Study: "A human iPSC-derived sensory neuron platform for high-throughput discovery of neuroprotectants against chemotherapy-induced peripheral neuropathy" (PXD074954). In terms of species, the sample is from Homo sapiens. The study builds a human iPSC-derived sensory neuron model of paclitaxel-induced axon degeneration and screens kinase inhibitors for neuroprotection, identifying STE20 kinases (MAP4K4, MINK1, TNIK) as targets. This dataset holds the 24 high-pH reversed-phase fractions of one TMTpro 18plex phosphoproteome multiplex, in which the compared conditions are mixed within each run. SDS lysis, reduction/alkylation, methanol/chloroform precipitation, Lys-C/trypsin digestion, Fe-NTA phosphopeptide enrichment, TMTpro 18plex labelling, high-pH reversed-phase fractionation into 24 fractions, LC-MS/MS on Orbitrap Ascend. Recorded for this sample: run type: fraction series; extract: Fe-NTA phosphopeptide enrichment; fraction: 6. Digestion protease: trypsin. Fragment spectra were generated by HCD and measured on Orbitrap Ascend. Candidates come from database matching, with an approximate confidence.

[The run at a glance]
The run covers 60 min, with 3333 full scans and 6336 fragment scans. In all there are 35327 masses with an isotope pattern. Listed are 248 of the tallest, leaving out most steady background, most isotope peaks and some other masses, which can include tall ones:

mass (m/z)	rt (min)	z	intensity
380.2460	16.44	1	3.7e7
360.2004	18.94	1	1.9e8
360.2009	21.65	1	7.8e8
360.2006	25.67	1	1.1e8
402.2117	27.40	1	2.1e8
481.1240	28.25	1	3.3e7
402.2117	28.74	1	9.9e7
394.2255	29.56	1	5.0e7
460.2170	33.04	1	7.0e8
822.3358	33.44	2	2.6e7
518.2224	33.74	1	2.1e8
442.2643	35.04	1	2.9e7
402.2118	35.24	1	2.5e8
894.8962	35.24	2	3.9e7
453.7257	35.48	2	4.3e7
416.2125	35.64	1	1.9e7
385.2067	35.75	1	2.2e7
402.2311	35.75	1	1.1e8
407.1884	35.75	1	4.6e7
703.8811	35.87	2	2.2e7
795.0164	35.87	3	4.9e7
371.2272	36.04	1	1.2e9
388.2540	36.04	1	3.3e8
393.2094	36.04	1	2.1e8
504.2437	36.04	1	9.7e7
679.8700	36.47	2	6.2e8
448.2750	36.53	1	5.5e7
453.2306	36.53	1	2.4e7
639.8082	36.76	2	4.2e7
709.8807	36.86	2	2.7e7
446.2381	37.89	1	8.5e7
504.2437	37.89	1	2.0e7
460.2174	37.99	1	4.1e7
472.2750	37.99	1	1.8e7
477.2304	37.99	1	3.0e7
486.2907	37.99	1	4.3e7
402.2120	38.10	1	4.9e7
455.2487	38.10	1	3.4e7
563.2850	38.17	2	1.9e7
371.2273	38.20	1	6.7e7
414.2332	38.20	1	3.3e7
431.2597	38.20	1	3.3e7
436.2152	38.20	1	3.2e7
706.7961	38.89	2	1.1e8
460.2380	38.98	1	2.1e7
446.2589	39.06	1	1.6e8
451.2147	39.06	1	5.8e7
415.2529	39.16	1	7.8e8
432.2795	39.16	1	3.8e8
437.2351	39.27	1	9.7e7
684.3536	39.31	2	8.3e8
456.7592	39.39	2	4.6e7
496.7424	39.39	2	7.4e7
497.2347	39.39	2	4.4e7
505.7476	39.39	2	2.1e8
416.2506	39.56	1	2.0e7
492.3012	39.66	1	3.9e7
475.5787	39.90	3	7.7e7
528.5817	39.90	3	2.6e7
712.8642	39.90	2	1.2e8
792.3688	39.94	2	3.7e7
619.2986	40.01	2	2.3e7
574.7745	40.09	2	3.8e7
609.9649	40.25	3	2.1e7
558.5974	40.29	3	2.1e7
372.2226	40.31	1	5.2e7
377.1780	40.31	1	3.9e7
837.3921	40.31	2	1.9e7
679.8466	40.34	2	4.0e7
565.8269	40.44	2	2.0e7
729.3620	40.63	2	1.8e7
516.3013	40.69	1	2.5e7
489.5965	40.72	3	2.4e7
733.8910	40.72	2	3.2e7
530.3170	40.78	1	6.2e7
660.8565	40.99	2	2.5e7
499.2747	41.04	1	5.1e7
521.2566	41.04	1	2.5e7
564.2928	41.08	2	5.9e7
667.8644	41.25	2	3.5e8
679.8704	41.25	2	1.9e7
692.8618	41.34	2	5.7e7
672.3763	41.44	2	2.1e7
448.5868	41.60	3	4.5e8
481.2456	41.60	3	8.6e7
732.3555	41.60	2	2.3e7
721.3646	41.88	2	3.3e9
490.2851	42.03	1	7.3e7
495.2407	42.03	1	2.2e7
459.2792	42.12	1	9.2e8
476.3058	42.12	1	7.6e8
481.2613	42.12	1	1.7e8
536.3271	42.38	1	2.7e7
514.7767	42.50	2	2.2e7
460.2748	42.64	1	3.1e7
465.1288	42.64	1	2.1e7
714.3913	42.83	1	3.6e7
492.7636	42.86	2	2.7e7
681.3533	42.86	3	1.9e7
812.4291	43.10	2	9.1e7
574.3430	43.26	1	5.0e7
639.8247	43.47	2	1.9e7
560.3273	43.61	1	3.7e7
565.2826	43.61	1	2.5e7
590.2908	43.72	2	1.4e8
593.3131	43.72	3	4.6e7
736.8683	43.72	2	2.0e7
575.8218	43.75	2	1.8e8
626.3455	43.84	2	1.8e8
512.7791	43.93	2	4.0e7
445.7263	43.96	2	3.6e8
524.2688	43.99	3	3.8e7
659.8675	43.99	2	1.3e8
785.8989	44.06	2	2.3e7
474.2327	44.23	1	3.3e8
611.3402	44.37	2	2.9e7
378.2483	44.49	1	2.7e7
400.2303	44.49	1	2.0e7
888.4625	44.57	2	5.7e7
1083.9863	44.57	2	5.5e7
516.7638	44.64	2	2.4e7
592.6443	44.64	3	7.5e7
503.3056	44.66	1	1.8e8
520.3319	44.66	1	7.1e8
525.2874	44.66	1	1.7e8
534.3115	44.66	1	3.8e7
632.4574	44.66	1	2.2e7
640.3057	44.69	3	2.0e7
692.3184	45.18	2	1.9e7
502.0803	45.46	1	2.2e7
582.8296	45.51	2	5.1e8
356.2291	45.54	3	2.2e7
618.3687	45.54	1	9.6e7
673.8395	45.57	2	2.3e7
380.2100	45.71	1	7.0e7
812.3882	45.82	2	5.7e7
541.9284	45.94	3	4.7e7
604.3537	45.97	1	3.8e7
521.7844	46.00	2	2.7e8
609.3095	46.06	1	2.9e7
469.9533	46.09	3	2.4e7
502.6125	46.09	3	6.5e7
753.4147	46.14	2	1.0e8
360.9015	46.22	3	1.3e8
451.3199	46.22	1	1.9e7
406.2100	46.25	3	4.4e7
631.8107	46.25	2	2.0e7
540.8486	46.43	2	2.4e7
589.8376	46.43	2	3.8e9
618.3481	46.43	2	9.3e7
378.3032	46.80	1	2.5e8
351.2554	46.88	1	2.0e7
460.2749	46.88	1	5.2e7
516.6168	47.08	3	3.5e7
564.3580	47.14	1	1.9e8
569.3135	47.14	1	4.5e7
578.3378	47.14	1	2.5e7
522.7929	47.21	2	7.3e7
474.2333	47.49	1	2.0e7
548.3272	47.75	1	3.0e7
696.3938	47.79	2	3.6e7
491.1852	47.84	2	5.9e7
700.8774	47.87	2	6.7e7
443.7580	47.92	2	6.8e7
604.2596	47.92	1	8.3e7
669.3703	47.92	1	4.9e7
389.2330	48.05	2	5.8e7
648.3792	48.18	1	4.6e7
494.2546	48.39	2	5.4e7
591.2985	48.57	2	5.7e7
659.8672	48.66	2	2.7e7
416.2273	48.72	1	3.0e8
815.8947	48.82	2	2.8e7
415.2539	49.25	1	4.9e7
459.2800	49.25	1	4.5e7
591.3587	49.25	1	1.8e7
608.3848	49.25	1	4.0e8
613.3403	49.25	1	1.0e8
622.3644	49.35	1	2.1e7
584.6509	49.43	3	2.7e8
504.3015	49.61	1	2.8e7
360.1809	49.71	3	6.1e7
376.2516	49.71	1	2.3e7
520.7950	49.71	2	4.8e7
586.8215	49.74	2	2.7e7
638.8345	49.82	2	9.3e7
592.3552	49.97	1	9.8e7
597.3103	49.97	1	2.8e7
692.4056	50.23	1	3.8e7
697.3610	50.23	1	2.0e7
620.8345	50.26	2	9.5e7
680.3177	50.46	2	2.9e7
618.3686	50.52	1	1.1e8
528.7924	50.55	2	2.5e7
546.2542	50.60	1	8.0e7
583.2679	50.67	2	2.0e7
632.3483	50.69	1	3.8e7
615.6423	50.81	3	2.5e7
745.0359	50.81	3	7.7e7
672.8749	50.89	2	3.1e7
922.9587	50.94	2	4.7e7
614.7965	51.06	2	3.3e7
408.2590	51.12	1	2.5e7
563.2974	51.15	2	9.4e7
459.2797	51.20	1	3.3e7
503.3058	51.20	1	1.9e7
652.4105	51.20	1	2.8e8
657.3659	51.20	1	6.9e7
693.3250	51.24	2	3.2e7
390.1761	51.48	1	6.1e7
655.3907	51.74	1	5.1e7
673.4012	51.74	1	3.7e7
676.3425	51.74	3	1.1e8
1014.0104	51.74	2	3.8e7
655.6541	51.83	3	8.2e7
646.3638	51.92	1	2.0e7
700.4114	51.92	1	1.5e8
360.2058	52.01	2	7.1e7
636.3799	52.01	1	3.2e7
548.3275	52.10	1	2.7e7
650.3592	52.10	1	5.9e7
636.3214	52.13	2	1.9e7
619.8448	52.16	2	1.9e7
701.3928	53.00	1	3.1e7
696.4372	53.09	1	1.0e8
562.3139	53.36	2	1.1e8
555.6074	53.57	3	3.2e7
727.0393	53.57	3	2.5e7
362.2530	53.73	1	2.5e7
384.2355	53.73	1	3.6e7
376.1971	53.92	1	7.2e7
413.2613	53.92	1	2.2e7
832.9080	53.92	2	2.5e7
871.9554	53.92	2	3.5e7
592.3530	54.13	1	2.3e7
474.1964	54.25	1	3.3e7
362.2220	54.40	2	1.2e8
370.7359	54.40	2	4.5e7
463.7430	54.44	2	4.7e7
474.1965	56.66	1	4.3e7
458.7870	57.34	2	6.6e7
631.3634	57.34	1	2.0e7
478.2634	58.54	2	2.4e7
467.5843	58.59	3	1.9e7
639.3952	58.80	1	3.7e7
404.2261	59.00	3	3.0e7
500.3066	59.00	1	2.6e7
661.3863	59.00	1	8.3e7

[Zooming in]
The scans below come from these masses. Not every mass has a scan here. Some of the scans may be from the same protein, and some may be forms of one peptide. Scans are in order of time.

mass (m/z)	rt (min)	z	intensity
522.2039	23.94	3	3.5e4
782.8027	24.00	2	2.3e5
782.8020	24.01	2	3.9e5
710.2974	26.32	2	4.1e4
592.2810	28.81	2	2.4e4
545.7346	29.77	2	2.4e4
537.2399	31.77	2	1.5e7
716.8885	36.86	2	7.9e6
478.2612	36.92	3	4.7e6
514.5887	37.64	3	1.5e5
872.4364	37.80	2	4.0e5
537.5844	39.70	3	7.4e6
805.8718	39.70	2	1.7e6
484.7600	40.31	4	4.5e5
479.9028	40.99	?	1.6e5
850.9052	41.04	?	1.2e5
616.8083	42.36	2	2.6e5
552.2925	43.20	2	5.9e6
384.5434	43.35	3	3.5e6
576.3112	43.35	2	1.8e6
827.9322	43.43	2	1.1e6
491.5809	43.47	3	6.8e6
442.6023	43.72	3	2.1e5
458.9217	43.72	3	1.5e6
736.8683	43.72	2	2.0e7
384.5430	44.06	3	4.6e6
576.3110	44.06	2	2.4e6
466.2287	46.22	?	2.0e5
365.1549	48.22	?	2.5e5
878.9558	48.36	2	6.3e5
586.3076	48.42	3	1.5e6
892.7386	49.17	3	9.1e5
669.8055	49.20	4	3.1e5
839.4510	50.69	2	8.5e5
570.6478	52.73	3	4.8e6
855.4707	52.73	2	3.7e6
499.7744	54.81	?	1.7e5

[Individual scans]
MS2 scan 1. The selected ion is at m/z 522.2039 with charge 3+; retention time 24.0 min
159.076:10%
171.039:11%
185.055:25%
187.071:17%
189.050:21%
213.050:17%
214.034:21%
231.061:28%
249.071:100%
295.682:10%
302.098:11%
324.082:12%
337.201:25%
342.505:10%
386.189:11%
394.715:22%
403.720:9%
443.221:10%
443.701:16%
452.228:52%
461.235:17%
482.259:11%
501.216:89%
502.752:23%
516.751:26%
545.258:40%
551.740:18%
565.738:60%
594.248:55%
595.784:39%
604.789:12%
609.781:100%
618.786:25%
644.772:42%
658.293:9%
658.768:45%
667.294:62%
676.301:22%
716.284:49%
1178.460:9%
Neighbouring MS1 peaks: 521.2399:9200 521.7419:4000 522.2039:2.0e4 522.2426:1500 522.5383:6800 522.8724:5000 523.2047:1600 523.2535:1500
Assignment: [+304.2071]-RET[+79.9663]DDEGEDD
Conf.: almost certain
Fragment assignments: int(EG-CO) (159.08), int(EG) (187.07), y2-H2O (231.06), y2 (249.07), b2^2+ (295.68), int(DEG) (302.10), b3-H3PO4^2+ (337.20), b3^2+ (386.19), b4-H3PO4^2+ (394.72), b4^2+ (443.70), b5-H3PO4^2+ (452.23), b5^2+ (501.22), b6-H3PO4^2+ (516.75), b7-H3PO4^2+ (545.26), b6^2+ (565.74), b7^2+ (594.25), b8-H3PO4^2+ (609.78), b8^2+ (658.77), b9-H3PO4^2+ (667.29), b9^2+ (716.28)

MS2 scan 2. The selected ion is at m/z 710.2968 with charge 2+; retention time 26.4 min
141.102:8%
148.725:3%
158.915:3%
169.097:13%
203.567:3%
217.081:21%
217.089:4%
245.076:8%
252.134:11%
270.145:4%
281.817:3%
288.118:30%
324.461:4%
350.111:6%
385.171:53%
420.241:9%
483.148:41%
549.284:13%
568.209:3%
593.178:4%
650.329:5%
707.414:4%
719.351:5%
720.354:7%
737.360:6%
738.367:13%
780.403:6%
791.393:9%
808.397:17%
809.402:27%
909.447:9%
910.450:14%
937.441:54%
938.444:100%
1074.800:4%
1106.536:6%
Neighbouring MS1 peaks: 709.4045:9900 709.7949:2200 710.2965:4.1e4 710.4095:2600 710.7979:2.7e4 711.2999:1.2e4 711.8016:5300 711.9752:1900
Assignment: [+304.2071]-DETSAEPAT[+79.9663]D
Conf.: almost certain
Fragment assignments: int(PA-CO) (141.10), int(PA) (169.10), y2-H3PO4 (217.08), y3-H3PO4 (288.12), int(PAT[+79.9663]) (350.11), y4-H3PO4 (385.17), b1 (420.24), y4 (483.15), b2 (549.28), b3 (650.33), b4-H2O (719.35), b4 (737.36), a5 (780.40), b5 (808.40), a6 (909.45), b6 (937.44)

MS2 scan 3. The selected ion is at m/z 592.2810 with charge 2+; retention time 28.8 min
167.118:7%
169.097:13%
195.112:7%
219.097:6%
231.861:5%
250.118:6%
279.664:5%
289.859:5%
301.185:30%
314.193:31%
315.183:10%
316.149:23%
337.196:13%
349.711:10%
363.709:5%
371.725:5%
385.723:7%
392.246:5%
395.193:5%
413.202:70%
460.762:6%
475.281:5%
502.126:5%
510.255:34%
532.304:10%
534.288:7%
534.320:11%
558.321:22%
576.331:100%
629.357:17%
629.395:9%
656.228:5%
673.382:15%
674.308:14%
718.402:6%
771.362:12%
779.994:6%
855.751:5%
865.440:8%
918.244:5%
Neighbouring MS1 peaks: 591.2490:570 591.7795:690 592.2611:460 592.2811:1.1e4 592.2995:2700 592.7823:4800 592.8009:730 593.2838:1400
Assignment: [+304.2071]-ST[+79.9663]TPPPAE
Conf.: more likely than not
Lower-ranked matches: [+304.2071]-STT[+79.9663]PPPAE - less likely
Fragment assignments (top candidate): int(PP-CO) (167.12), int(PA) (169.10), int(PP) (195.11), y2 (219.10), y3 (316.15), b1 (392.25), y4-H2O (395.19), y4 (413.20), b2-H3PO4 (475.28), y5 (510.26), b3-H3PO4 (576.33), b4-H3PO4 (673.38), b3 (674.31), b4 (771.36)

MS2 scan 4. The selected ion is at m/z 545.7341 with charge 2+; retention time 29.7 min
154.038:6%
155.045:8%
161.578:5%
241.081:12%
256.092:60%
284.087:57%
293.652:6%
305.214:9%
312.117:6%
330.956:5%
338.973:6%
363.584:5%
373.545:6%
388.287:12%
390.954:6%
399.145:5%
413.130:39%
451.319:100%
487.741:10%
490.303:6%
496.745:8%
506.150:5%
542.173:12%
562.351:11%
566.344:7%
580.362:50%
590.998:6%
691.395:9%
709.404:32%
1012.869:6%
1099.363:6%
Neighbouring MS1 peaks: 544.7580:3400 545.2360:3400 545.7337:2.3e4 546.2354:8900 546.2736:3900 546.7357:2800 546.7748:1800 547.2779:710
Assignment: no peptide assigned

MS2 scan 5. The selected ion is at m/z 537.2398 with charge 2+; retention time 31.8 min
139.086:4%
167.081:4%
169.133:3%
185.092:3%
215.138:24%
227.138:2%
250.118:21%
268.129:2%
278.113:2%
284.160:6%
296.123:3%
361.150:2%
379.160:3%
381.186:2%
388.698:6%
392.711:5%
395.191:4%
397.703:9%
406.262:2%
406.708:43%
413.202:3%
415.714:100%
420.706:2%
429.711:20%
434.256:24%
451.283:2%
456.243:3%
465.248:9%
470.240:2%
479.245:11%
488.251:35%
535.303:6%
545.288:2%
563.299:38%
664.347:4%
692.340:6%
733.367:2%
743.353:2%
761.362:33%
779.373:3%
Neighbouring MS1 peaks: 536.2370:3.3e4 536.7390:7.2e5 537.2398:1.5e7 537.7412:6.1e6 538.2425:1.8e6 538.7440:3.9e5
Assignment: unidentified

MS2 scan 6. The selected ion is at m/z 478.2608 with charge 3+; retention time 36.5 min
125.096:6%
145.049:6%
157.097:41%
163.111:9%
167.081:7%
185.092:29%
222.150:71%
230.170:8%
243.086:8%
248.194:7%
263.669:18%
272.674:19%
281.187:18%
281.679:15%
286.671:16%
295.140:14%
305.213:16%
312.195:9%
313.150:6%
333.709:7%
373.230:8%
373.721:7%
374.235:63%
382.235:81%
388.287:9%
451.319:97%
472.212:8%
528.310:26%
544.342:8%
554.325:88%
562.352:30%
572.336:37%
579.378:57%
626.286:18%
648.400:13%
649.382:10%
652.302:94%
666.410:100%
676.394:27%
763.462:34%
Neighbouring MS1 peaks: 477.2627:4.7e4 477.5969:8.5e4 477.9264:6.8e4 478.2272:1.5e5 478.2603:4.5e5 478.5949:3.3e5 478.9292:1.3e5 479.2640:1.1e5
Assignment: [+304.2071]-S[+79.9663]PTPSQK[+304.2071]
Conf.: almost certain
Fragment assignments: int(PS-CO) (157.10), int(PS-H2O) (167.08), int(PS) (185.09), y2-NH3^2+ (281.68), int(PSQ-H2O) (295.14), intact tag (305.21), int(PSQ) (313.15), y3^2+ (333.71), y4-H2O^2+ (373.23), y4-NH3^2+ (373.72), y4^2+ (382.24), y1 (451.32), b1 (472.21), y2-NH3 (562.35), b3-H3PO4 (572.34), y2 (579.38), y3-H2O (648.40), y3-NH3 (649.38), b3-H2O (652.30), y3 (666.41), y4 (763.46)

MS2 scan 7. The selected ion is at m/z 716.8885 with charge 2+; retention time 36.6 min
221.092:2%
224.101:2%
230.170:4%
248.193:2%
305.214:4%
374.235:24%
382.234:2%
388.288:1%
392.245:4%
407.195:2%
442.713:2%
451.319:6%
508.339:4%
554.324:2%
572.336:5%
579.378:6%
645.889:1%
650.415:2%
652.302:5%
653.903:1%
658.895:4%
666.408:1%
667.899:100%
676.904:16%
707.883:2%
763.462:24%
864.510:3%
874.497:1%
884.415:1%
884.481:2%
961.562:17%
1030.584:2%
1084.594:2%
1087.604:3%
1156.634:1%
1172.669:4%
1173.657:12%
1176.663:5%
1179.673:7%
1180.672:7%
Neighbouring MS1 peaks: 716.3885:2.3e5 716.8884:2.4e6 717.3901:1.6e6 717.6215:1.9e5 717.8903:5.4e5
The same neutral mass as scan 6, in a different charge state and at about the same time. The peaks in common include scan 6's y1, y2, y3, y4 and y4^2+.
Assignment: [+304.2071]-S[+79.9663]PTPSQK[+304.2071]
Conf.: almost certain
Fragment assignments: intact tag (305.21), y4^2+ (382.23), y1 (451.32), b3-H3PO4 (572.34), y2 (579.38), b3-H2O (652.30), y3 (666.41), precursor-H3PO4^2+ (667.90), precursor-H2O^2+ (707.88), y4 (763.46), y5 (864.51), b6-H3PO4 (884.48), y6 (961.56)

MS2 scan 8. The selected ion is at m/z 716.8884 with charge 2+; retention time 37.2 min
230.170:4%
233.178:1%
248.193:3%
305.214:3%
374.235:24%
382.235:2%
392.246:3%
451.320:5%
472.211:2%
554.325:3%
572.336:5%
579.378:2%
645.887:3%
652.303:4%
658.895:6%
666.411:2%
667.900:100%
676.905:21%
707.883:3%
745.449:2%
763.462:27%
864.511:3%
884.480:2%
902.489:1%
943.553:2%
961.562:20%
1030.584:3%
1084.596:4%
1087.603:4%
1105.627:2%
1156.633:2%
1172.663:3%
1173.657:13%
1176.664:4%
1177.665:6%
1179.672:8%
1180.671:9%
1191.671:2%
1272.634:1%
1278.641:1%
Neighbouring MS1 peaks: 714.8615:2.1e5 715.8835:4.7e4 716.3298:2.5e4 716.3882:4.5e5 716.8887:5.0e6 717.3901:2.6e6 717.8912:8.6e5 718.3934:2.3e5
The same precursor as scan 7. Recurring here: scan 7's y1, y2, y3, y4, y4^2+, y5 and y6.
Assignment: [+304.2071]-S[+79.9663]PTPSQK[+304.2071]
Conf.: almost certain
Fragment assignments: intact tag (305.21), y4^2+ (382.24), y1 (451.32), b1 (472.21), b3-H3PO4 (572.34), y2 (579.38), b3-H2O (652.30), y3 (666.41), precursor-H3PO4^2+ (667.90), precursor-H2O^2+ (707.88), y4-H2O (745.45), y4 (763.46), y5 (864.51), b6-H3PO4 (884.48), y6-H2O (943.55), y6 (961.56)

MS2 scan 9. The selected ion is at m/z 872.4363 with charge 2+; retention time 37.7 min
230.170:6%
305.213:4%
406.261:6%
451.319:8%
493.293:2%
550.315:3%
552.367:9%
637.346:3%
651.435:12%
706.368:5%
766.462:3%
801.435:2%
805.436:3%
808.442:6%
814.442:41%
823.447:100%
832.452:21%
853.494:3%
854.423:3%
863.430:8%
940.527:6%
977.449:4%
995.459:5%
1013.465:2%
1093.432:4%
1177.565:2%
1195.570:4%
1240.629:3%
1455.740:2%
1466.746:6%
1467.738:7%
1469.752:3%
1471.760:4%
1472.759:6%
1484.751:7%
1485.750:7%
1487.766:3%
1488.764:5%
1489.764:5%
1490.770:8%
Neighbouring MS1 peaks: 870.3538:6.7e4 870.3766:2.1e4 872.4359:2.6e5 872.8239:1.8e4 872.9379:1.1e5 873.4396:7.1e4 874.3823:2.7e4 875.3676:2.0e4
Assignment: [+304.2071]-TSGSS[+79.9663]SSDVTK[+304.2071]
Conf.: highly likely
Fragment assignments: intact tag (305.21), b1 (406.26), y1 (451.32), b2 (493.29), b3 (550.32), y2 (552.37), b4 (637.35), y3 (651.44), b5-H3PO4 (706.37), y4 (766.46), precursor-H3PO4^2+ (823.45), y5 (853.49), precursor-H2O^2+ (863.43), y6 (940.53), b8-H3PO4 (995.46), b8 (1093.43), b10-H3PO4 (1195.57), y10-H3PO4 (1240.63)

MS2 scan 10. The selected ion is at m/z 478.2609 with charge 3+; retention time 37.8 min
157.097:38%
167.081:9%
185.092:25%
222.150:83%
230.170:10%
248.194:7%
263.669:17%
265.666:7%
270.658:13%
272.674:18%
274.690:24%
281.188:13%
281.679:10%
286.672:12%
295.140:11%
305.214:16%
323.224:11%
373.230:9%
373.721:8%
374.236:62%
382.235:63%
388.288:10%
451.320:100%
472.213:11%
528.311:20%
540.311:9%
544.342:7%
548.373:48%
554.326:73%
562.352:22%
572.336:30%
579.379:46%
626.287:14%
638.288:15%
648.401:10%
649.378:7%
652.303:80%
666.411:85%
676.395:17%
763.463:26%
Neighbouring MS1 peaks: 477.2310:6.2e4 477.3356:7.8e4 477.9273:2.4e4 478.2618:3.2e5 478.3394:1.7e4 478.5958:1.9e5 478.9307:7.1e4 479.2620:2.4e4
The same precursor as scan 6. Recurring here: that scan's b1, y1, y2, y3, y4 and y4^2+.
Assignment: [+304.2071]-S[+79.9663]PTPSQK[+304.2071]
Conf.: almost certain
Fragment assignments: int(PS-CO) (157.10), int(PS-H2O) (167.08), int(PS) (185.09), y2-NH3^2+ (281.68), intact tag (305.21), y4-H2O^2+ (373.23), y4-NH3^2+ (373.72), y4^2+ (382.24), y1 (451.32), b1 (472.21), y2-NH3 (562.35), b3-H3PO4 (572.34), y2 (579.38), y3-H2O (648.40), y3-NH3 (649.38), b3-H2O (652.30), y3 (666.41), y4 (763.46)

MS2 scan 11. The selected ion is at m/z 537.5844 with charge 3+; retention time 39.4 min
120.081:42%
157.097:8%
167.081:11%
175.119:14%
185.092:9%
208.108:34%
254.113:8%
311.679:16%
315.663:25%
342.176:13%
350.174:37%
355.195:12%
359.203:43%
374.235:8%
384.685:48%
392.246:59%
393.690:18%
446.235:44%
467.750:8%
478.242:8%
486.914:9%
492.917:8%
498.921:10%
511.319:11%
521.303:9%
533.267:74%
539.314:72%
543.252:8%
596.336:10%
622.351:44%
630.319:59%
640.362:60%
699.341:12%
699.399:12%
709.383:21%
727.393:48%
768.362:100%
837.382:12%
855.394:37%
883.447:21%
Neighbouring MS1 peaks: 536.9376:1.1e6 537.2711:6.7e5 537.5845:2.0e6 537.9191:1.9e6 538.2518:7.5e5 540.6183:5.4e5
Assignment: [+304.2071]-SFTSSS[+79.9663]PSSPSR
Conf.: almost certain
Fragment assignments: immonium F (120.08), int(PS-CO) (157.10), int(PS-H2O) (167.08), y1 (175.12), int(PS) (185.09), y6^2+ (315.66), y3-NH3 (342.18), y7-H3PO4^2+ (350.17), y3 (359.20), b1 (392.25), y8-H3PO4^2+ (393.69), y4 (446.24), a2 (511.32), b2-H2O (521.30), y5 (533.27), b2 (539.31), b3-H2O (622.35), y6 (630.32), b3 (640.36), y7-H3PO4 (699.34), a4 (699.40), b4-H2O (709.38), b4 (727.39), b6-H3PO4 (883.45)

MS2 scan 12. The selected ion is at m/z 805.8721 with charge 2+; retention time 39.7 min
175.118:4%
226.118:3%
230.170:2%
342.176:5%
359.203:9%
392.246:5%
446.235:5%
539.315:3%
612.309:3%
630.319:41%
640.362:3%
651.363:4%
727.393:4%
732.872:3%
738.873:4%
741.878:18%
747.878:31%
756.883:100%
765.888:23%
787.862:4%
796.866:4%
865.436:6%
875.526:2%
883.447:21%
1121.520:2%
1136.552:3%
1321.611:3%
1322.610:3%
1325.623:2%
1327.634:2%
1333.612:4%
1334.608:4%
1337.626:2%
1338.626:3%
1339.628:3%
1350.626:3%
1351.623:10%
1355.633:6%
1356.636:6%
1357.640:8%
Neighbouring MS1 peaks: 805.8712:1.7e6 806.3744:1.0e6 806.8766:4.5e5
The same neutral mass as scan 11, at another charge and at about the same time. Shared peaks include scan 11's b1, b2, b3, b4, y1, y3, y4 and y6.
Assignment: [+304.2071]-SFTSSS[+79.9663]PSSPSR
Conf.: highly likely
Lower-ranked matches: [+304.2071]-SFTSS[+79.9663]SPSSPSR - less likely
Fragment assignments (top candidate): y1 (175.12), y3-NH3 (342.18), y3 (359.20), b1 (392.25), y4 (446.24), b2 (539.32), y6-H2O (612.31), y6 (630.32), b3 (640.36), b4 (727.39), precursor-H3PO4^2+ (756.88), precursor-H2O^2+ (796.87), b6-H3PO4 (883.45), y11-H3PO4 (1121.52)

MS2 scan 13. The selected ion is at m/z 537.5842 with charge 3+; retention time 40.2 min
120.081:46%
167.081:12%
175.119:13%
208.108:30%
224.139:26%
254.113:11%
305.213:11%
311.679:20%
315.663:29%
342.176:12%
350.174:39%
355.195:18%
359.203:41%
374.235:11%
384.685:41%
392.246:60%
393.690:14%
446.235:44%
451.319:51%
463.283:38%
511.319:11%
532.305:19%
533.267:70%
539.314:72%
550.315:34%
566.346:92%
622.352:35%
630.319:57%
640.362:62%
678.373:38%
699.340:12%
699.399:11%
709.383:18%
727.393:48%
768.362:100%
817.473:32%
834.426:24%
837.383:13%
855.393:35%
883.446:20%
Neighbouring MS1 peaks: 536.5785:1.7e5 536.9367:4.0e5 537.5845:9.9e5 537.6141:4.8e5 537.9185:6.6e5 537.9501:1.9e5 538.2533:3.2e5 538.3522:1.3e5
Same precursor as scan 11. Shared peaks include that scan's b3, b4, y1, y3, y4, y5, y6 and y6^2+.
Assignment: [+304.2071]-SFTSSS[+79.9663]PSSPSR
Conf.: almost certain
Fragment assignments: immonium F (120.08), y1 (175.12), intact tag (305.21), y6^2+ (315.66), y3-NH3 (342.18), y7-H3PO4^2+ (350.17), y3 (359.20), b1 (392.25), y8-H3PO4^2+ (393.69), y4 (446.24), a2 (511.32), y5 (533.27), b2 (539.31), b3-H2O (622.35), y6 (630.32), b3 (640.36), y7-H3PO4 (699.34), a4 (699.40), b4-H2O (709.38), b4 (727.39), b6-H3PO4 (883.45)

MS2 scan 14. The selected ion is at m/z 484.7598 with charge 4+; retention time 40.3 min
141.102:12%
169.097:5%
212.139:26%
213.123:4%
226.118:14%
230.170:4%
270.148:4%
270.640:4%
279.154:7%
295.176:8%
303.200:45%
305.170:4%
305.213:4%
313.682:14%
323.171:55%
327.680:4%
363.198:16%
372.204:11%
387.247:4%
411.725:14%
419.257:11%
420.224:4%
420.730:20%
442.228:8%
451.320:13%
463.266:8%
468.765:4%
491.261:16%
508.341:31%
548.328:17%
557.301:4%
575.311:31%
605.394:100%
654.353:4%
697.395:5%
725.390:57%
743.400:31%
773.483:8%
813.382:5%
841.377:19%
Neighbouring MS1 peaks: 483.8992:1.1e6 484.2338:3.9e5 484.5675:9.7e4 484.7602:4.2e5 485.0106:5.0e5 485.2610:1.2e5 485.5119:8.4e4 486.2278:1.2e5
Assignment: [+304.2071]-NSS[+79.9663]PAPPQPAPGK[+304.2071]
Conf.: more likely than not
Lower-ranked matches: [+304.2071]-NS[+79.9663]SPAPPQPAPGK[+304.2071] - less likely
Fragment assignments (top candidate): int(PA-CO) (141.10), int(PA) (169.10), int(PQ) (226.12), y3^2+ (303.20), intact tag (305.21), int(PPQ) (323.17), y5^2+ (387.25), b1 (419.26), int(PPQP) (420.22), y1 (451.32), int(PAPPQ) (491.26), y2 (508.34), y8^2+ (548.33), b3-H3PO4 (575.31), y3 (605.39), b5-H3PO4 (743.40), y5 (773.48), a5 (813.38), b5 (841.38)

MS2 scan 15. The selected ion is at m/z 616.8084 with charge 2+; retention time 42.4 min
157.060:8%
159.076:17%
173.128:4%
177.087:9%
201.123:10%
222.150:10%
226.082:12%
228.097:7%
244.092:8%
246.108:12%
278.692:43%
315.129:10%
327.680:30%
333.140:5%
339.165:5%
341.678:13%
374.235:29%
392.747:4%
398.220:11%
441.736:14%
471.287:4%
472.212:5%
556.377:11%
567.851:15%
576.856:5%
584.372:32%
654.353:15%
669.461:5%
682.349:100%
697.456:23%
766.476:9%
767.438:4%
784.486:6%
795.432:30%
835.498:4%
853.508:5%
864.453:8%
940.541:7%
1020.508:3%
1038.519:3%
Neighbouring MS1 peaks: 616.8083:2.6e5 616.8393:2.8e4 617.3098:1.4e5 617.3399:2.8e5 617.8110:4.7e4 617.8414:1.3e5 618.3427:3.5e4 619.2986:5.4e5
Assignment: [+304.2071]-S[+79.9663]PILSSSAS
Conf.: almost certain
Fragment assignments: y2-H2O (159.08), int(LS-CO) (173.13), y2 (177.09), int(LS) (201.12), y3-H2O (246.11), y4-H2O (333.14), b2-H3PO4 (471.29), b1 (472.21), b3-H3PO4 (584.37), a3 (654.35), b3 (682.35), b4-H3PO4 (697.46), a4 (767.44), b5-H3PO4 (784.49), b4 (795.43), b5-H2O (864.45), b7-H2O (1038.52)

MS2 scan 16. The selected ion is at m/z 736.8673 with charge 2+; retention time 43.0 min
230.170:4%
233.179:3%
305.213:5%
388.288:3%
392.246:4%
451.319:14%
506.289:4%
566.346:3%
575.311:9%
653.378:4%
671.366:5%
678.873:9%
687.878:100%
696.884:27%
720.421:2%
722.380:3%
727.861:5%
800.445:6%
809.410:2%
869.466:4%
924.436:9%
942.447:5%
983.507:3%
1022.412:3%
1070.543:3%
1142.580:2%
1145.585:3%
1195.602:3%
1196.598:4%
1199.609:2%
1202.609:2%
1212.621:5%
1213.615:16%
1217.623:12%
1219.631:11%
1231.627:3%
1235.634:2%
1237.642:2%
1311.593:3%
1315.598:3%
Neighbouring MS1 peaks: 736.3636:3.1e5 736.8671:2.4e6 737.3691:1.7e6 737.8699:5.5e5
Assignment: [+304.2071]-SNS[+79.9663]FSDK[+304.2071]
Conf.: almost certain
Fragment assignments: intact tag (305.21), b1 (392.25), y1 (451.32), b2 (506.29), y2 (566.35), b3-H3PO4 (575.31), y3 (653.38), precursor-H3PO4^2+ (687.88), b4-H3PO4 (722.38), precursor-H2O^2+ (727.86), y4 (800.45), b5-H3PO4 (809.41), y5-H3PO4 (869.47), b6-H3PO4 (924.44), y6-H3PO4 (983.51), b6 (1022.41)

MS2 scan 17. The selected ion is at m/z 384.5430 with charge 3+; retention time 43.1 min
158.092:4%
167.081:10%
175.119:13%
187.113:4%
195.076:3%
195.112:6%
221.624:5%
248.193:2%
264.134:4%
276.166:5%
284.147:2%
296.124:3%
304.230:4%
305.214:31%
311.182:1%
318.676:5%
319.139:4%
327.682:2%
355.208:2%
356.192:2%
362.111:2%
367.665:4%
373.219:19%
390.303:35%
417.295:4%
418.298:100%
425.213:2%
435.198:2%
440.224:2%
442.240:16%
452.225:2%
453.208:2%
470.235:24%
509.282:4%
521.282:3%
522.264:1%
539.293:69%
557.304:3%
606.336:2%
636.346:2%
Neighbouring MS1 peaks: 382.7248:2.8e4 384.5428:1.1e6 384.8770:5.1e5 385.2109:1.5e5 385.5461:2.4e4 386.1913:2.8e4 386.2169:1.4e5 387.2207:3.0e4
Assignment: [+304.2071]-LPPS[+79.9663]PTR
Conf.: almost certain
Fragment assignments: y1-NH3 (158.09), y1 (175.12), y3^2+ (187.11), int(PP) (195.11), y4-H3PO4^2+ (221.62), y2 (276.17), intact tag (305.21), y6-H3PO4^2+ (318.68), y5^2+ (319.14), y3-H2O (355.21), y3-NH3 (356.19), int(PPS[+79.9663]) (362.11), y6^2+ (367.67), y3 (373.22), a1 (390.30), b1 (418.30), y4-H3PO4 (442.24), y5-H3PO4 (539.29), y6-H3PO4 (636.35)

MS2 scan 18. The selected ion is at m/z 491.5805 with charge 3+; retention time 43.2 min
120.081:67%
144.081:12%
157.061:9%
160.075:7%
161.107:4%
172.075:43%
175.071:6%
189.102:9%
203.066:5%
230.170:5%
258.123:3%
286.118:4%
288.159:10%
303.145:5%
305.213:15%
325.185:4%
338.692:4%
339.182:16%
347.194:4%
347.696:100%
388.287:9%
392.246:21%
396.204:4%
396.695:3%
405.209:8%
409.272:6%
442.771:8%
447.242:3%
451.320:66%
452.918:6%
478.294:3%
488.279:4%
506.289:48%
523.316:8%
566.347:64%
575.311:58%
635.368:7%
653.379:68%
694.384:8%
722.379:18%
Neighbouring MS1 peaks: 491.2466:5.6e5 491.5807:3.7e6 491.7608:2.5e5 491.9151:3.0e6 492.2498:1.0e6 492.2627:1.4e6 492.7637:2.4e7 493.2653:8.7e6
Same neutral mass as scan 16, in a different charge state and at about the same time. Recurring here: scan 16's b1, b2, y1, y2 and y3.
Assignment: [+304.2071]-SNS[+79.9663]FSDK[+304.2071]
Conf.: almost certain
Fragment assignments: immonium F (120.08), int(SD-CO) (175.07), int(SD) (203.07), intact tag (305.21), b1 (392.25), y1 (451.32), a2 (478.29), b2-H2O (488.28), b2 (506.29), y2 (566.35), b3-H3PO4 (575.31), y3-H2O (635.37), y3 (653.38), b4-H3PO4 (722.38)

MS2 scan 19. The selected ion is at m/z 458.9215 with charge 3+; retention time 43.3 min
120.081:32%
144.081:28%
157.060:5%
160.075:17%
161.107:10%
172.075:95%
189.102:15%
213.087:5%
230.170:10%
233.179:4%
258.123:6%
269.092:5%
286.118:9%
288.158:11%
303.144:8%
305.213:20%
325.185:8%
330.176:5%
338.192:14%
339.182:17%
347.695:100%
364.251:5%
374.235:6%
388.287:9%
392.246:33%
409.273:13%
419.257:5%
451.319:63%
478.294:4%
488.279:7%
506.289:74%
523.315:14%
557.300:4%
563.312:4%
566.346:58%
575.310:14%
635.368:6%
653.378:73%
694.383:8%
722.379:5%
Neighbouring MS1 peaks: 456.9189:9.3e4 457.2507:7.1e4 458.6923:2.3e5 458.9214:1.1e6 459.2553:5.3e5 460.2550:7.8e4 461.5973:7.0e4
Against scan 18, this peptide measures about 97.98 Da lighter. Shared peaks include that scan's b1, b2, y1, y2 and y3.
Assignment: [+304.2071]-SNS[-18.0106]FSDK[+304.2071]
Conf.: highly likely
Fragment assignments: immonium F (120.08), intact tag (305.21), a1 (364.25), b1 (392.25), y1 (451.32), a2 (478.29), b2-H2O (488.28), b2 (506.29), b3-H2O (557.30), y2 (566.35), b3 (575.31), y3-H2O (635.37), y3 (653.38), a4 (694.38), b4 (722.38)

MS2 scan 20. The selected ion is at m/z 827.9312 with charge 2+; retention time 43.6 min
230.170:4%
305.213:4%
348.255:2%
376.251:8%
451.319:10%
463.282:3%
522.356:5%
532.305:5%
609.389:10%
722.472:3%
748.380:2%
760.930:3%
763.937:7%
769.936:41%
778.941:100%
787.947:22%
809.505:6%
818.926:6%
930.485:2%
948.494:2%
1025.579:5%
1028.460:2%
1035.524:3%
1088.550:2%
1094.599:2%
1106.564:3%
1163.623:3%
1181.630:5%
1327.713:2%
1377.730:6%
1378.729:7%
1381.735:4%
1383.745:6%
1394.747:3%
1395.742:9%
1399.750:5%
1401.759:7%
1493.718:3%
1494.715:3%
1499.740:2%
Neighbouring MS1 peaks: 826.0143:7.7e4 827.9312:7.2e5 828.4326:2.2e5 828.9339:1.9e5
Assignment: [+304.2071]-ASS[+79.9663]SESLSAK[+304.2071]
Conf.: highly likely
Fragment assignments: intact tag (305.21), a1 (348.26), b1 (376.25), y1 (451.32), b2 (463.28), y2 (522.36), b3-H3PO4 (532.31), y3 (609.39), y4 (722.47), b5-H3PO4 (748.38), precursor-H3PO4^2+ (778.94), y5 (809.51), precursor-H2O^2+ (818.93), b7-H3PO4 (948.49), y7 (1025.58), b7-H2O (1028.46), b8-H3PO4 (1035.52), y8-H3PO4 (1094.60), b9-H3PO4 (1106.56), y9-H3PO4 (1181.63)

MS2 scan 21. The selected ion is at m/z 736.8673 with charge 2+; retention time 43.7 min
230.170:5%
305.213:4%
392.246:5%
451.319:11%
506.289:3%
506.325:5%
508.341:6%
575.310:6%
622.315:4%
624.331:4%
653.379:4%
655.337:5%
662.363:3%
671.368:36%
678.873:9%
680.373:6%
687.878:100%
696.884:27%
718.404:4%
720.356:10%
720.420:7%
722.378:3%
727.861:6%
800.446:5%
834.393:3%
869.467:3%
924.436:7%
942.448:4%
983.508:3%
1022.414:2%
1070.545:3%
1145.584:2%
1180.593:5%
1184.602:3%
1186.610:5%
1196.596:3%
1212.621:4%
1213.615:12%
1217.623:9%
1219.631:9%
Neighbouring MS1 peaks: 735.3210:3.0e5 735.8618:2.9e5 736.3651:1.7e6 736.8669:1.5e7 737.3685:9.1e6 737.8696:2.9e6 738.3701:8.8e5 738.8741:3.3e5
The same precursor as scan 16. Recurring here: that scan's b1, b2, b6, y1, y3 and y4.
Assignment: [+304.2071]-SNS[+79.9663]FSDK[+304.2071]
Conf.: highly likely
Fragment assignments: intact tag (305.21), b1 (392.25), y1 (451.32), b2 (506.29), b3-H3PO4 (575.31), y3 (653.38), precursor-H3PO4^2+ (687.88), b4-H3PO4 (722.38), precursor-H2O^2+ (727.86), y4 (800.45), y5-H3PO4 (869.47), b6-H3PO4 (924.44), y6-H3PO4 (983.51), b6 (1022.41)

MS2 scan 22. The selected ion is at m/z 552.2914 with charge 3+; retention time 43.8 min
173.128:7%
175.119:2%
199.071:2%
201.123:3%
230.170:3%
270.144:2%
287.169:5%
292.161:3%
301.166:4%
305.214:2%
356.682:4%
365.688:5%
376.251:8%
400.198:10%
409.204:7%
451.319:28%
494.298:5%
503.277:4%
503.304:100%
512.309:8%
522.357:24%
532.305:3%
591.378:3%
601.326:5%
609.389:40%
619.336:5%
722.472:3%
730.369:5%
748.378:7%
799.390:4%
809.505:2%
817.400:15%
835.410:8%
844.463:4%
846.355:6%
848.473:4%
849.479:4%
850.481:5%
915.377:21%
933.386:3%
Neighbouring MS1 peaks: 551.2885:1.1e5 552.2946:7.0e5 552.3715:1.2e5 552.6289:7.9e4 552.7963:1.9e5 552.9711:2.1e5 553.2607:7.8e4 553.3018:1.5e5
Assignment: [+304.2071]-ASS[+79.9663]SESLSAK[+304.2071]
Conf.: about even
Lower-ranked matches: [+304.2071]-AS[+79.9663]SSESLSAK[+304.2071] - about even; [+304.2071]-ASSS[+79.9663]ESLSAK[+304.2071] - less likely
Fragment assignments (top candidate): int(SL-CO) (173.13), int(SL) (201.12), intact tag (305.21), b1 (376.25), y1 (451.32), y2 (522.36), b3-H3PO4 (532.31), y3-H2O (591.38), y3 (609.39), b4-H3PO4 (619.34), y4 (722.47), b5-H3PO4 (748.38), y5 (809.51), b6-H3PO4 (835.41), b5 (846.36), b6-H2O (915.38), b6 (933.39)

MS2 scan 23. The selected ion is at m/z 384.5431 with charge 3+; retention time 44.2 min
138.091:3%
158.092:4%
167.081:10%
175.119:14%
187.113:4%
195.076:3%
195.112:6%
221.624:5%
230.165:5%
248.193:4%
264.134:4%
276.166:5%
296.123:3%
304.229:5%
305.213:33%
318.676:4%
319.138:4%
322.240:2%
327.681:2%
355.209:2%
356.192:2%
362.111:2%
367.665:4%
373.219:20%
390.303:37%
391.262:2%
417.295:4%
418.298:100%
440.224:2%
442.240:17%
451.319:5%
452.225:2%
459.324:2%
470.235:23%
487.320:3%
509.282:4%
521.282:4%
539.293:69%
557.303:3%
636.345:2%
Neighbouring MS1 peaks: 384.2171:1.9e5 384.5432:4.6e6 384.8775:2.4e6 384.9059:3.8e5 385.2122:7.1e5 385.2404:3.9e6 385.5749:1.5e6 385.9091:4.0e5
Same precursor as scan 17. Shared peaks include that scan's b1, y1, y2, y3, y3^2+, y5^2+ and y6^2+.
Assignment: [+304.2071]-LPPS[+79.9663]PTR
Conf.: almost certain
Fragment assignments: y1-NH3 (158.09), y1 (175.12), y3^2+ (187.11), int(PP) (195.11), y4-H3PO4^2+ (221.62), y2 (276.17), intact tag (305.21), y6-H3PO4^2+ (318.68), y5^2+ (319.14), y3-H2O (355.21), y3-NH3 (356.19), int(PPS[+79.9663]) (362.11), y6^2+ (367.67), y3 (373.22), a1 (390.30), b1 (418.30), y4-H3PO4 (442.24), y5-H3PO4 (539.29), y6-H3PO4 (636.35)

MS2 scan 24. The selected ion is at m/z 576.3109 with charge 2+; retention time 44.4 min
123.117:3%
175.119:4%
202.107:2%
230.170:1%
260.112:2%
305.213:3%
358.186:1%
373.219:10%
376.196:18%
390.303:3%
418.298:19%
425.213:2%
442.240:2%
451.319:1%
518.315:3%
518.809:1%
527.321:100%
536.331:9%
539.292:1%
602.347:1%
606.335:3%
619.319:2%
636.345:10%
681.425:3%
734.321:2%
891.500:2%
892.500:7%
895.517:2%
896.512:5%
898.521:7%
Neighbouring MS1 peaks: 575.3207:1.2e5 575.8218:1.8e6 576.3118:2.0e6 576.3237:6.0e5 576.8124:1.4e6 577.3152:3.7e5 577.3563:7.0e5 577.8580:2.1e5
The same neutral mass as scan 17, at another charge. Shared peaks include scan 17's b1, y1 and y3.
Assignment: [+304.2071]-LPPS[+79.9663]PTR
Conf.: more likely than not
Lower-ranked matches: [+304.2071]-IPPS[+79.9663]TPR - less likely
Fragment assignments (top candidate): y1 (175.12), intact tag (305.21), y3 (373.22), a1 (390.30), b1 (418.30), y4-H3PO4 (442.24), precursor-H3PO4^2+ (527.32), y5-H3PO4 (539.29), y6-H3PO4 (636.35), b4-H3PO4 (681.43), y6 (734.32)

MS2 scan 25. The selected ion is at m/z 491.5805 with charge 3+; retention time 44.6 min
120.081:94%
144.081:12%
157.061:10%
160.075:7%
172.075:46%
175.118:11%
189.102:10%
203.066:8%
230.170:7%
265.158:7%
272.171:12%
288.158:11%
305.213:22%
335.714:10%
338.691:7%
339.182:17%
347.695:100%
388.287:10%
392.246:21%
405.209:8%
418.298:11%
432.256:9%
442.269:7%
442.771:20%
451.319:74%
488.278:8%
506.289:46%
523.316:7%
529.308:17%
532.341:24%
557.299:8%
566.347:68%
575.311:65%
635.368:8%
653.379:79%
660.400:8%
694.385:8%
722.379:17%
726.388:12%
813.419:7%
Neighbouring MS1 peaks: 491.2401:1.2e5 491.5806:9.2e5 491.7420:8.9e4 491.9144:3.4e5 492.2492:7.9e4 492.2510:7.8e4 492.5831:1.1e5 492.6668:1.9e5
Same precursor as scan 18. The peaks in common include that scan's b1, b2, y1, y2 and y3.
Assignment: [+304.2071]-SNS[+79.9663]FSDK[+304.2071]
Conf.: almost certain
Fragment assignments: immonium F (120.08), int(SD) (203.07), intact tag (305.21), b1 (392.25), y1 (451.32), b2-H2O (488.28), b2 (506.29), y2 (566.35), b3-H3PO4 (575.31), y3-H2O (635.37), y3 (653.38), b4-H3PO4 (722.38)

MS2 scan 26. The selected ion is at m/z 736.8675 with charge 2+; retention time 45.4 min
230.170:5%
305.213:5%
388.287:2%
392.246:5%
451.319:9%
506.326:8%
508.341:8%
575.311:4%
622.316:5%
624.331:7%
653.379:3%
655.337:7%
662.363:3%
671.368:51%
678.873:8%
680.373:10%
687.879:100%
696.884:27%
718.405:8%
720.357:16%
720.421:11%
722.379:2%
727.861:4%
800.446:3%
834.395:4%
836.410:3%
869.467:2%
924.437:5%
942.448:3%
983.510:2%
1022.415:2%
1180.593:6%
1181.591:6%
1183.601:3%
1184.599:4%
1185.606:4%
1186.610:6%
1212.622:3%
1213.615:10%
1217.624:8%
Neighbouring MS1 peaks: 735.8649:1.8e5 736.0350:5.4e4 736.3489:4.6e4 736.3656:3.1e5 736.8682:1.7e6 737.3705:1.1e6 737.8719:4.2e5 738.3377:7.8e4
The same precursor as scan 16, but 2 min later. Shared peaks include scan 16's b1, b6, y1, y3 and y4.
Assignment: [+304.2071]-SNS[+79.9663]FSDK[+304.2071]
Conf.: highly likely
Fragment assignments: intact tag (305.21), b1 (392.25), y1 (451.32), b3-H3PO4 (575.31), y3 (653.38), precursor-H3PO4^2+ (687.88), b4-H3PO4 (722.38), precursor-H2O^2+ (727.86), y4 (800.45), y5-H3PO4 (869.47), b6-H3PO4 (924.44), y6-H3PO4 (983.51), b6 (1022.42)

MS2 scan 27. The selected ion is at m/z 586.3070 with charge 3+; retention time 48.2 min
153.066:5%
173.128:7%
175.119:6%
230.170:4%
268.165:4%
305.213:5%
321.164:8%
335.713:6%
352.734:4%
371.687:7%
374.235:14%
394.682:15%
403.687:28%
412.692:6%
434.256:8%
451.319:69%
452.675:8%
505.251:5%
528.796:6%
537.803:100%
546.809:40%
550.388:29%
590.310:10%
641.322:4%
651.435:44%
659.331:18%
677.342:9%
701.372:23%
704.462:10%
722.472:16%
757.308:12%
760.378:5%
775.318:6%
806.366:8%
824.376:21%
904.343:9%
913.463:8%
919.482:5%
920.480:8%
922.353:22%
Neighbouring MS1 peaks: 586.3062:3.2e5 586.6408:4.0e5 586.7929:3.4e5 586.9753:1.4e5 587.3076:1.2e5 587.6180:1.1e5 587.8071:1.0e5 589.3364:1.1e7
Assignment: [+304.2071]-ES[+79.9663]SSM[+15.9949]LATVK[+304.2071]
Conf.: more likely than not
Lower-ranked matches: [+304.2071]-ESS[+79.9663]SM[+15.9949]LATVK[+304.2071] - less likely
Fragment assignments (top candidate): intact tag (305.21), y4-H2O^2+ (352.73), b1 (434.26), y1 (451.32), y2 (550.39), b3-H3PO4 (590.31), y3 (651.44), b4-H3PO4 (677.34), y4-H2O (704.46), y4 (722.47), b4-H2O (757.31), b4 (775.32), b5-H3PO4 (824.38), b5-H2O (904.34), b5 (922.35)

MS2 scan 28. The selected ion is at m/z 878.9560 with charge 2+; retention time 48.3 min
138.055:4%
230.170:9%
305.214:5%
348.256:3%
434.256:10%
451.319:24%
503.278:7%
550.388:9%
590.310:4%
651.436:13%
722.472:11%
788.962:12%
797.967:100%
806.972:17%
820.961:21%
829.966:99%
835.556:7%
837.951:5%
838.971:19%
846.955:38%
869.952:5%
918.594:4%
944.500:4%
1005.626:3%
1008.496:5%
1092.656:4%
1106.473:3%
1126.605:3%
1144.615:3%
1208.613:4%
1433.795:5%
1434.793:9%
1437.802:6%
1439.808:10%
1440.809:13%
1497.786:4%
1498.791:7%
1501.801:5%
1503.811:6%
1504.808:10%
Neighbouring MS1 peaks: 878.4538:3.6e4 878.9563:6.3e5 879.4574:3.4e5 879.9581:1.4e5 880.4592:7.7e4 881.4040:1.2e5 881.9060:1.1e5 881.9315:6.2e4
Assignment: [+304.2071]-ES[+79.9663]SSM[+15.9949]LATVK[+304.2071]
Conf.: about even
Lower-ranked matches: [+304.2071]-ESS[+79.9663]SM[+15.9949]LATVK[+304.2071] - less likely; [+304.2071]-ESSS[+79.9663]M[+15.9949]LATVK[+304.2071] - less likely
Fragment assignments (top candidate): intact tag (305.21), b1 (434.26), y1 (451.32), b2-H3PO4 (503.28), y2 (550.39), b3-H3PO4 (590.31), y3 (651.44), y4 (722.47), precursor-H3PO4^2+ (829.97), y5 (835.56), precursor-CH4SO^2+ (846.96), precursor-H2O^2+ (869.95), y6-CH4SO (918.59), y7-CH4SO (1005.63), b7-H3PO4 (1008.50), y8-CH4SO (1092.66), b7 (1106.47), b9-H3PO4 (1208.61)

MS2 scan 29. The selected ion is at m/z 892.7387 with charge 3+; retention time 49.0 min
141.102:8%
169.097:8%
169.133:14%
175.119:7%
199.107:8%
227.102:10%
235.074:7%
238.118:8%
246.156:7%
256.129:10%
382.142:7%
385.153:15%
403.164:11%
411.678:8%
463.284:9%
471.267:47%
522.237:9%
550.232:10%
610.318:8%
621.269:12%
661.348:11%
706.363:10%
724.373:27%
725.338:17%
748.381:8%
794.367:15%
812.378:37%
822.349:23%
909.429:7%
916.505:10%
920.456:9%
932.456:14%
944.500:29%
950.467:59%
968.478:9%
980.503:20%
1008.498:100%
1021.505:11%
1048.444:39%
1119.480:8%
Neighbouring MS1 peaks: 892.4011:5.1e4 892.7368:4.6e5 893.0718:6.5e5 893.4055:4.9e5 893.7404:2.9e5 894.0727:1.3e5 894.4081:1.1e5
Assignment: [+304.2071]-SAM[+15.9949]DSPVPASM[+15.9949]FAPEPSS[+79.9663]PGAAR
Conf.: highly likely
Lower-ranked matches: [+304.2071]-SAM[+15.9949]DSPVPASM[+15.9949]FAPEPS[+79.9663]SPGAAR - less likely
Fragment assignments (top candidate): int(PA-CO) (141.10), int(PA) (169.10), y1 (175.12), int(PE-CO) (199.11), int(PE) (227.10), int(SM[+15.9949]) (235.07), int(PAS-H2O) (238.12), y2 (246.16), int(PAS) (256.13), int(SM[+15.9949]F) (382.14), y8-NH3^2+ (403.16), y8^2+ (411.68), b2 (463.28), y5 (471.27), int(PASM[+15.9949]F) (550.23), b3 (610.32), int(PASM[+15.9949]FA) (621.27), b4-CH4SO (661.35), y8-H3PO4 (724.37), b4 (725.34), b5-CH4SO (748.38), b5-H2O (794.37), b5 (812.38), y8 (822.35), b6 (909.43), b7-CH4SO (944.50), y10-H3PO4 (950.47), a7 (980.50), b7 (1008.50), y11-H3PO4 (1021.51), y10 (1048.44), y11 (1119.48)

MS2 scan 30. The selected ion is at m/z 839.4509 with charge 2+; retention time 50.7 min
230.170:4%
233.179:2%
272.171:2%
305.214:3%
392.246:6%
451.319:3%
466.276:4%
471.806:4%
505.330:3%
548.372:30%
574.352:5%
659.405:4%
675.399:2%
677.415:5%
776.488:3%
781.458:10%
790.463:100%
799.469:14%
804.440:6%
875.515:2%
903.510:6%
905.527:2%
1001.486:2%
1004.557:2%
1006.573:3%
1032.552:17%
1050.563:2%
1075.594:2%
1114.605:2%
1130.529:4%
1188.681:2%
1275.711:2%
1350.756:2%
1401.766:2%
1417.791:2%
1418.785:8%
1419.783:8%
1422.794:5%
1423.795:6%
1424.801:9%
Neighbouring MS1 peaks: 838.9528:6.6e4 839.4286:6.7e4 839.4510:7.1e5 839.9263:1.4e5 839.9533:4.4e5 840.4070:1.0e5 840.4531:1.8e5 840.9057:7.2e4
Assignment: [+304.2071]-SLS[+79.9663]TEVEPK[+304.2071]
Conf.: almost certain
Fragment assignments: intact tag (305.21), b1 (392.25), y1 (451.32), b2 (505.33), y2 (548.37), b3-H3PO4 (574.35), y3-H2O (659.41), b4-H3PO4 (675.40), y3 (677.42), y4 (776.49), precursor-H3PO4^2+ (790.46), b5-H3PO4 (804.44), b6-H3PO4 (903.51), y5 (905.53), b6 (1001.49), y6 (1006.57), b7-H3PO4 (1032.55), y7-H3PO4 (1075.59), b7 (1130.53), y8-H3PO4 (1188.68)

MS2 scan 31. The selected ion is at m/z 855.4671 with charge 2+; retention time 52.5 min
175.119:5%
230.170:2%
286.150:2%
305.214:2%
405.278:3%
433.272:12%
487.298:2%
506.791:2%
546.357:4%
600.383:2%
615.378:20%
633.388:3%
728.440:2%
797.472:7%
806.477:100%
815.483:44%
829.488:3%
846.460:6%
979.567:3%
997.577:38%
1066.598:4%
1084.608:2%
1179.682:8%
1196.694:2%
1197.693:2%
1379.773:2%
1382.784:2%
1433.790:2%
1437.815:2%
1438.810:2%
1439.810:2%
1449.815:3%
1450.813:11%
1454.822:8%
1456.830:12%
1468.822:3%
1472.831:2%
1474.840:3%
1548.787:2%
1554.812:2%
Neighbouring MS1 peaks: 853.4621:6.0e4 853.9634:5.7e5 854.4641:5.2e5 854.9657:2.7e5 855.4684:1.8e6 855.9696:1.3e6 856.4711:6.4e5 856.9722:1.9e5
Assignment: [+304.2071]-QLS[+79.9663]PATQLAIQR
Conf.: almost certain
Fragment assignments: y1 (175.12), y2-NH3 (286.15), intact tag (305.21), a1 (405.28), b1 (433.27), y4 (487.30), b2 (546.36), y5 (600.38), b3-H3PO4 (615.38), y6 (728.44), precursor-H3PO4^2+ (806.48), y7 (829.49), precursor-H2O^2+ (846.46), y9-H2O (979.57), y9 (997.58), y10-H3PO4 (1066.60), y11-H3PO4 (1179.68), b9-H3PO4 (1196.69), b9-H3PO4 isotope (1197.69)

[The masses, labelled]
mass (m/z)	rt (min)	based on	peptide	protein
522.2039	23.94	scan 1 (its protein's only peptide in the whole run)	[+304.2071]-RET[+79.9663]DDEGEDD	ANP32B (rests on one peptide)
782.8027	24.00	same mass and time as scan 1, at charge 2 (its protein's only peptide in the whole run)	[+304.2071]-RET[+79.9663]DDEGEDD	ANP32B (rests on one peptide)
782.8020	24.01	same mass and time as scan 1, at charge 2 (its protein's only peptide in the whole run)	[+304.2071]-RET[+79.9663]DDEGEDD	ANP32B (rests on one peptide)
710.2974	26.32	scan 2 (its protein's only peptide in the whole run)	[+304.2071]-DETSAEPAT[+79.9663]D	FNTB (rests on one peptide)
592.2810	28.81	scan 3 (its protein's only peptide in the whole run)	[+304.2071]-ST[+79.9663]TPPPAE (site uncertain)	G3BP2 (rests on one peptide)
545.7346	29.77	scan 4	unknown	-
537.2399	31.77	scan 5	unknown	-
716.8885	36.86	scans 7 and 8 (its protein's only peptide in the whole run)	[+304.2071]-S[+79.9663]PTPSQK[+304.2071]	PDZRN3 (rests on one peptide)
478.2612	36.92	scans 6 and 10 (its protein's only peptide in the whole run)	[+304.2071]-S[+79.9663]PTPSQK[+304.2071]	PDZRN3 (rests on one peptide)
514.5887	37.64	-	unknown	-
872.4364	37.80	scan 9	[+304.2071]-TSGSS[+79.9663]SSDVTK[+304.2071]	SPECC1
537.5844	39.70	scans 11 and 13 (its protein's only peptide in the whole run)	[+304.2071]-SFTSSS[+79.9663]PSSPSR	SORBS2 (or a close relative) (rests on one peptide)
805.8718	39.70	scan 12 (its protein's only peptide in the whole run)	[+304.2071]-SFTSSS[+79.9663]PSSPSR (site uncertain)	SORBS2 (or a close relative) (rests on one peptide)
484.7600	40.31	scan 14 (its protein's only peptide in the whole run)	[+304.2071]-NSS[+79.9663]PAPPQPAPGK[+304.2071] (site uncertain)	CDK12 (rests on one peptide)
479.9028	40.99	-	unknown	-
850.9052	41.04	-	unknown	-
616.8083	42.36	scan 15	[+304.2071]-S[+79.9663]PILSSSAS	TEX2
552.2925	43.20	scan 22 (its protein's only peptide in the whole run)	[+304.2071]-ASS[+79.9663]SESLSAK[+304.2071] (site uncertain)	KNDC1 (rests on one peptide)
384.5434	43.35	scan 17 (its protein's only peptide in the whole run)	[+304.2071]-LPPS[+79.9663]PTR	MVB12B (rests on one peptide)
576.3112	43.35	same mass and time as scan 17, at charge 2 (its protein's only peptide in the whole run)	[+304.2071]-LPPS[+79.9663]PTR	MVB12B (rests on one peptide)
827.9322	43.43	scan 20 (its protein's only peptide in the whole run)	[+304.2071]-ASS[+79.9663]SESLSAK[+304.2071]	KNDC1 (rests on one peptide)
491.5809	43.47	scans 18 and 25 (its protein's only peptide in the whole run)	[+304.2071]-SNS[+79.9663]FSDK[+304.2071]	DYNC2I1 (rests on one peptide)
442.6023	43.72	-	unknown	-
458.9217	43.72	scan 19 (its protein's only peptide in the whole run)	[+304.2071]-SNS[-18.0106]FSDK[+304.2071]	DYNC2I1 (rests on one peptide)
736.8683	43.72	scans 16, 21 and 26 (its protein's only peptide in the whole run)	[+304.2071]-SNS[+79.9663]FSDK[+304.2071]	DYNC2I1 (rests on one peptide)
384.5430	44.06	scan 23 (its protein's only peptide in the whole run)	[+304.2071]-LPPS[+79.9663]PTR	MVB12B (rests on one peptide)
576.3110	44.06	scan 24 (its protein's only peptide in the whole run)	[+304.2071]-LPPS[+79.9663]PTR (uncertain)	MVB12B, if the peptide is right (rests on one peptide)
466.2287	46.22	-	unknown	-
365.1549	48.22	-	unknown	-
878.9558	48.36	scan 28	[+304.2071]-ES[+79.9663]SSM[+15.9949]LATVK[+304.2071] (site uncertain)	ITPRID2
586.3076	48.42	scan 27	[+304.2071]-ES[+79.9663]SSM[+15.9949]LATVK[+304.2071] (site uncertain)	ITPRID2
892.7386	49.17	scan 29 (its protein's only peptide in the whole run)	[+304.2071]-SAM[+15.9949]DSPVPASM[+15.9949]FAPEPSS[+79.9663]PGAAR (site uncertain)	GTPBP1 (rests on one peptide)
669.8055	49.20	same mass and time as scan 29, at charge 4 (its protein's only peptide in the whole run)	[+304.2071]-SAM[+15.9949]DSPVPASM[+15.9949]FAPEPSS[+79.9663]PGAAR (site uncertain)	GTPBP1 (rests on one peptide)
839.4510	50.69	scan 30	[+304.2071]-SLS[+79.9663]TEVEPK[+304.2071]	TEX2
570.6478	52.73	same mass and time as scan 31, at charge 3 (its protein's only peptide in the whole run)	[+304.2071]-QLS[+79.9663]PATQLAIQR	C14orf93 (rests on one peptide)
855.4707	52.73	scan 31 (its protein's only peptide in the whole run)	[+304.2071]-QLS[+79.9663]PATQLAIQR	C14orf93 (rests on one peptide)
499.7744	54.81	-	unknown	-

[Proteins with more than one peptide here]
- Scans 15 and 30: 2 peptides of Testis-expressed protein 2 (TEX2, Q8IWB9). These scans cover residues 170-178 and 194-202 of its 1127 residues.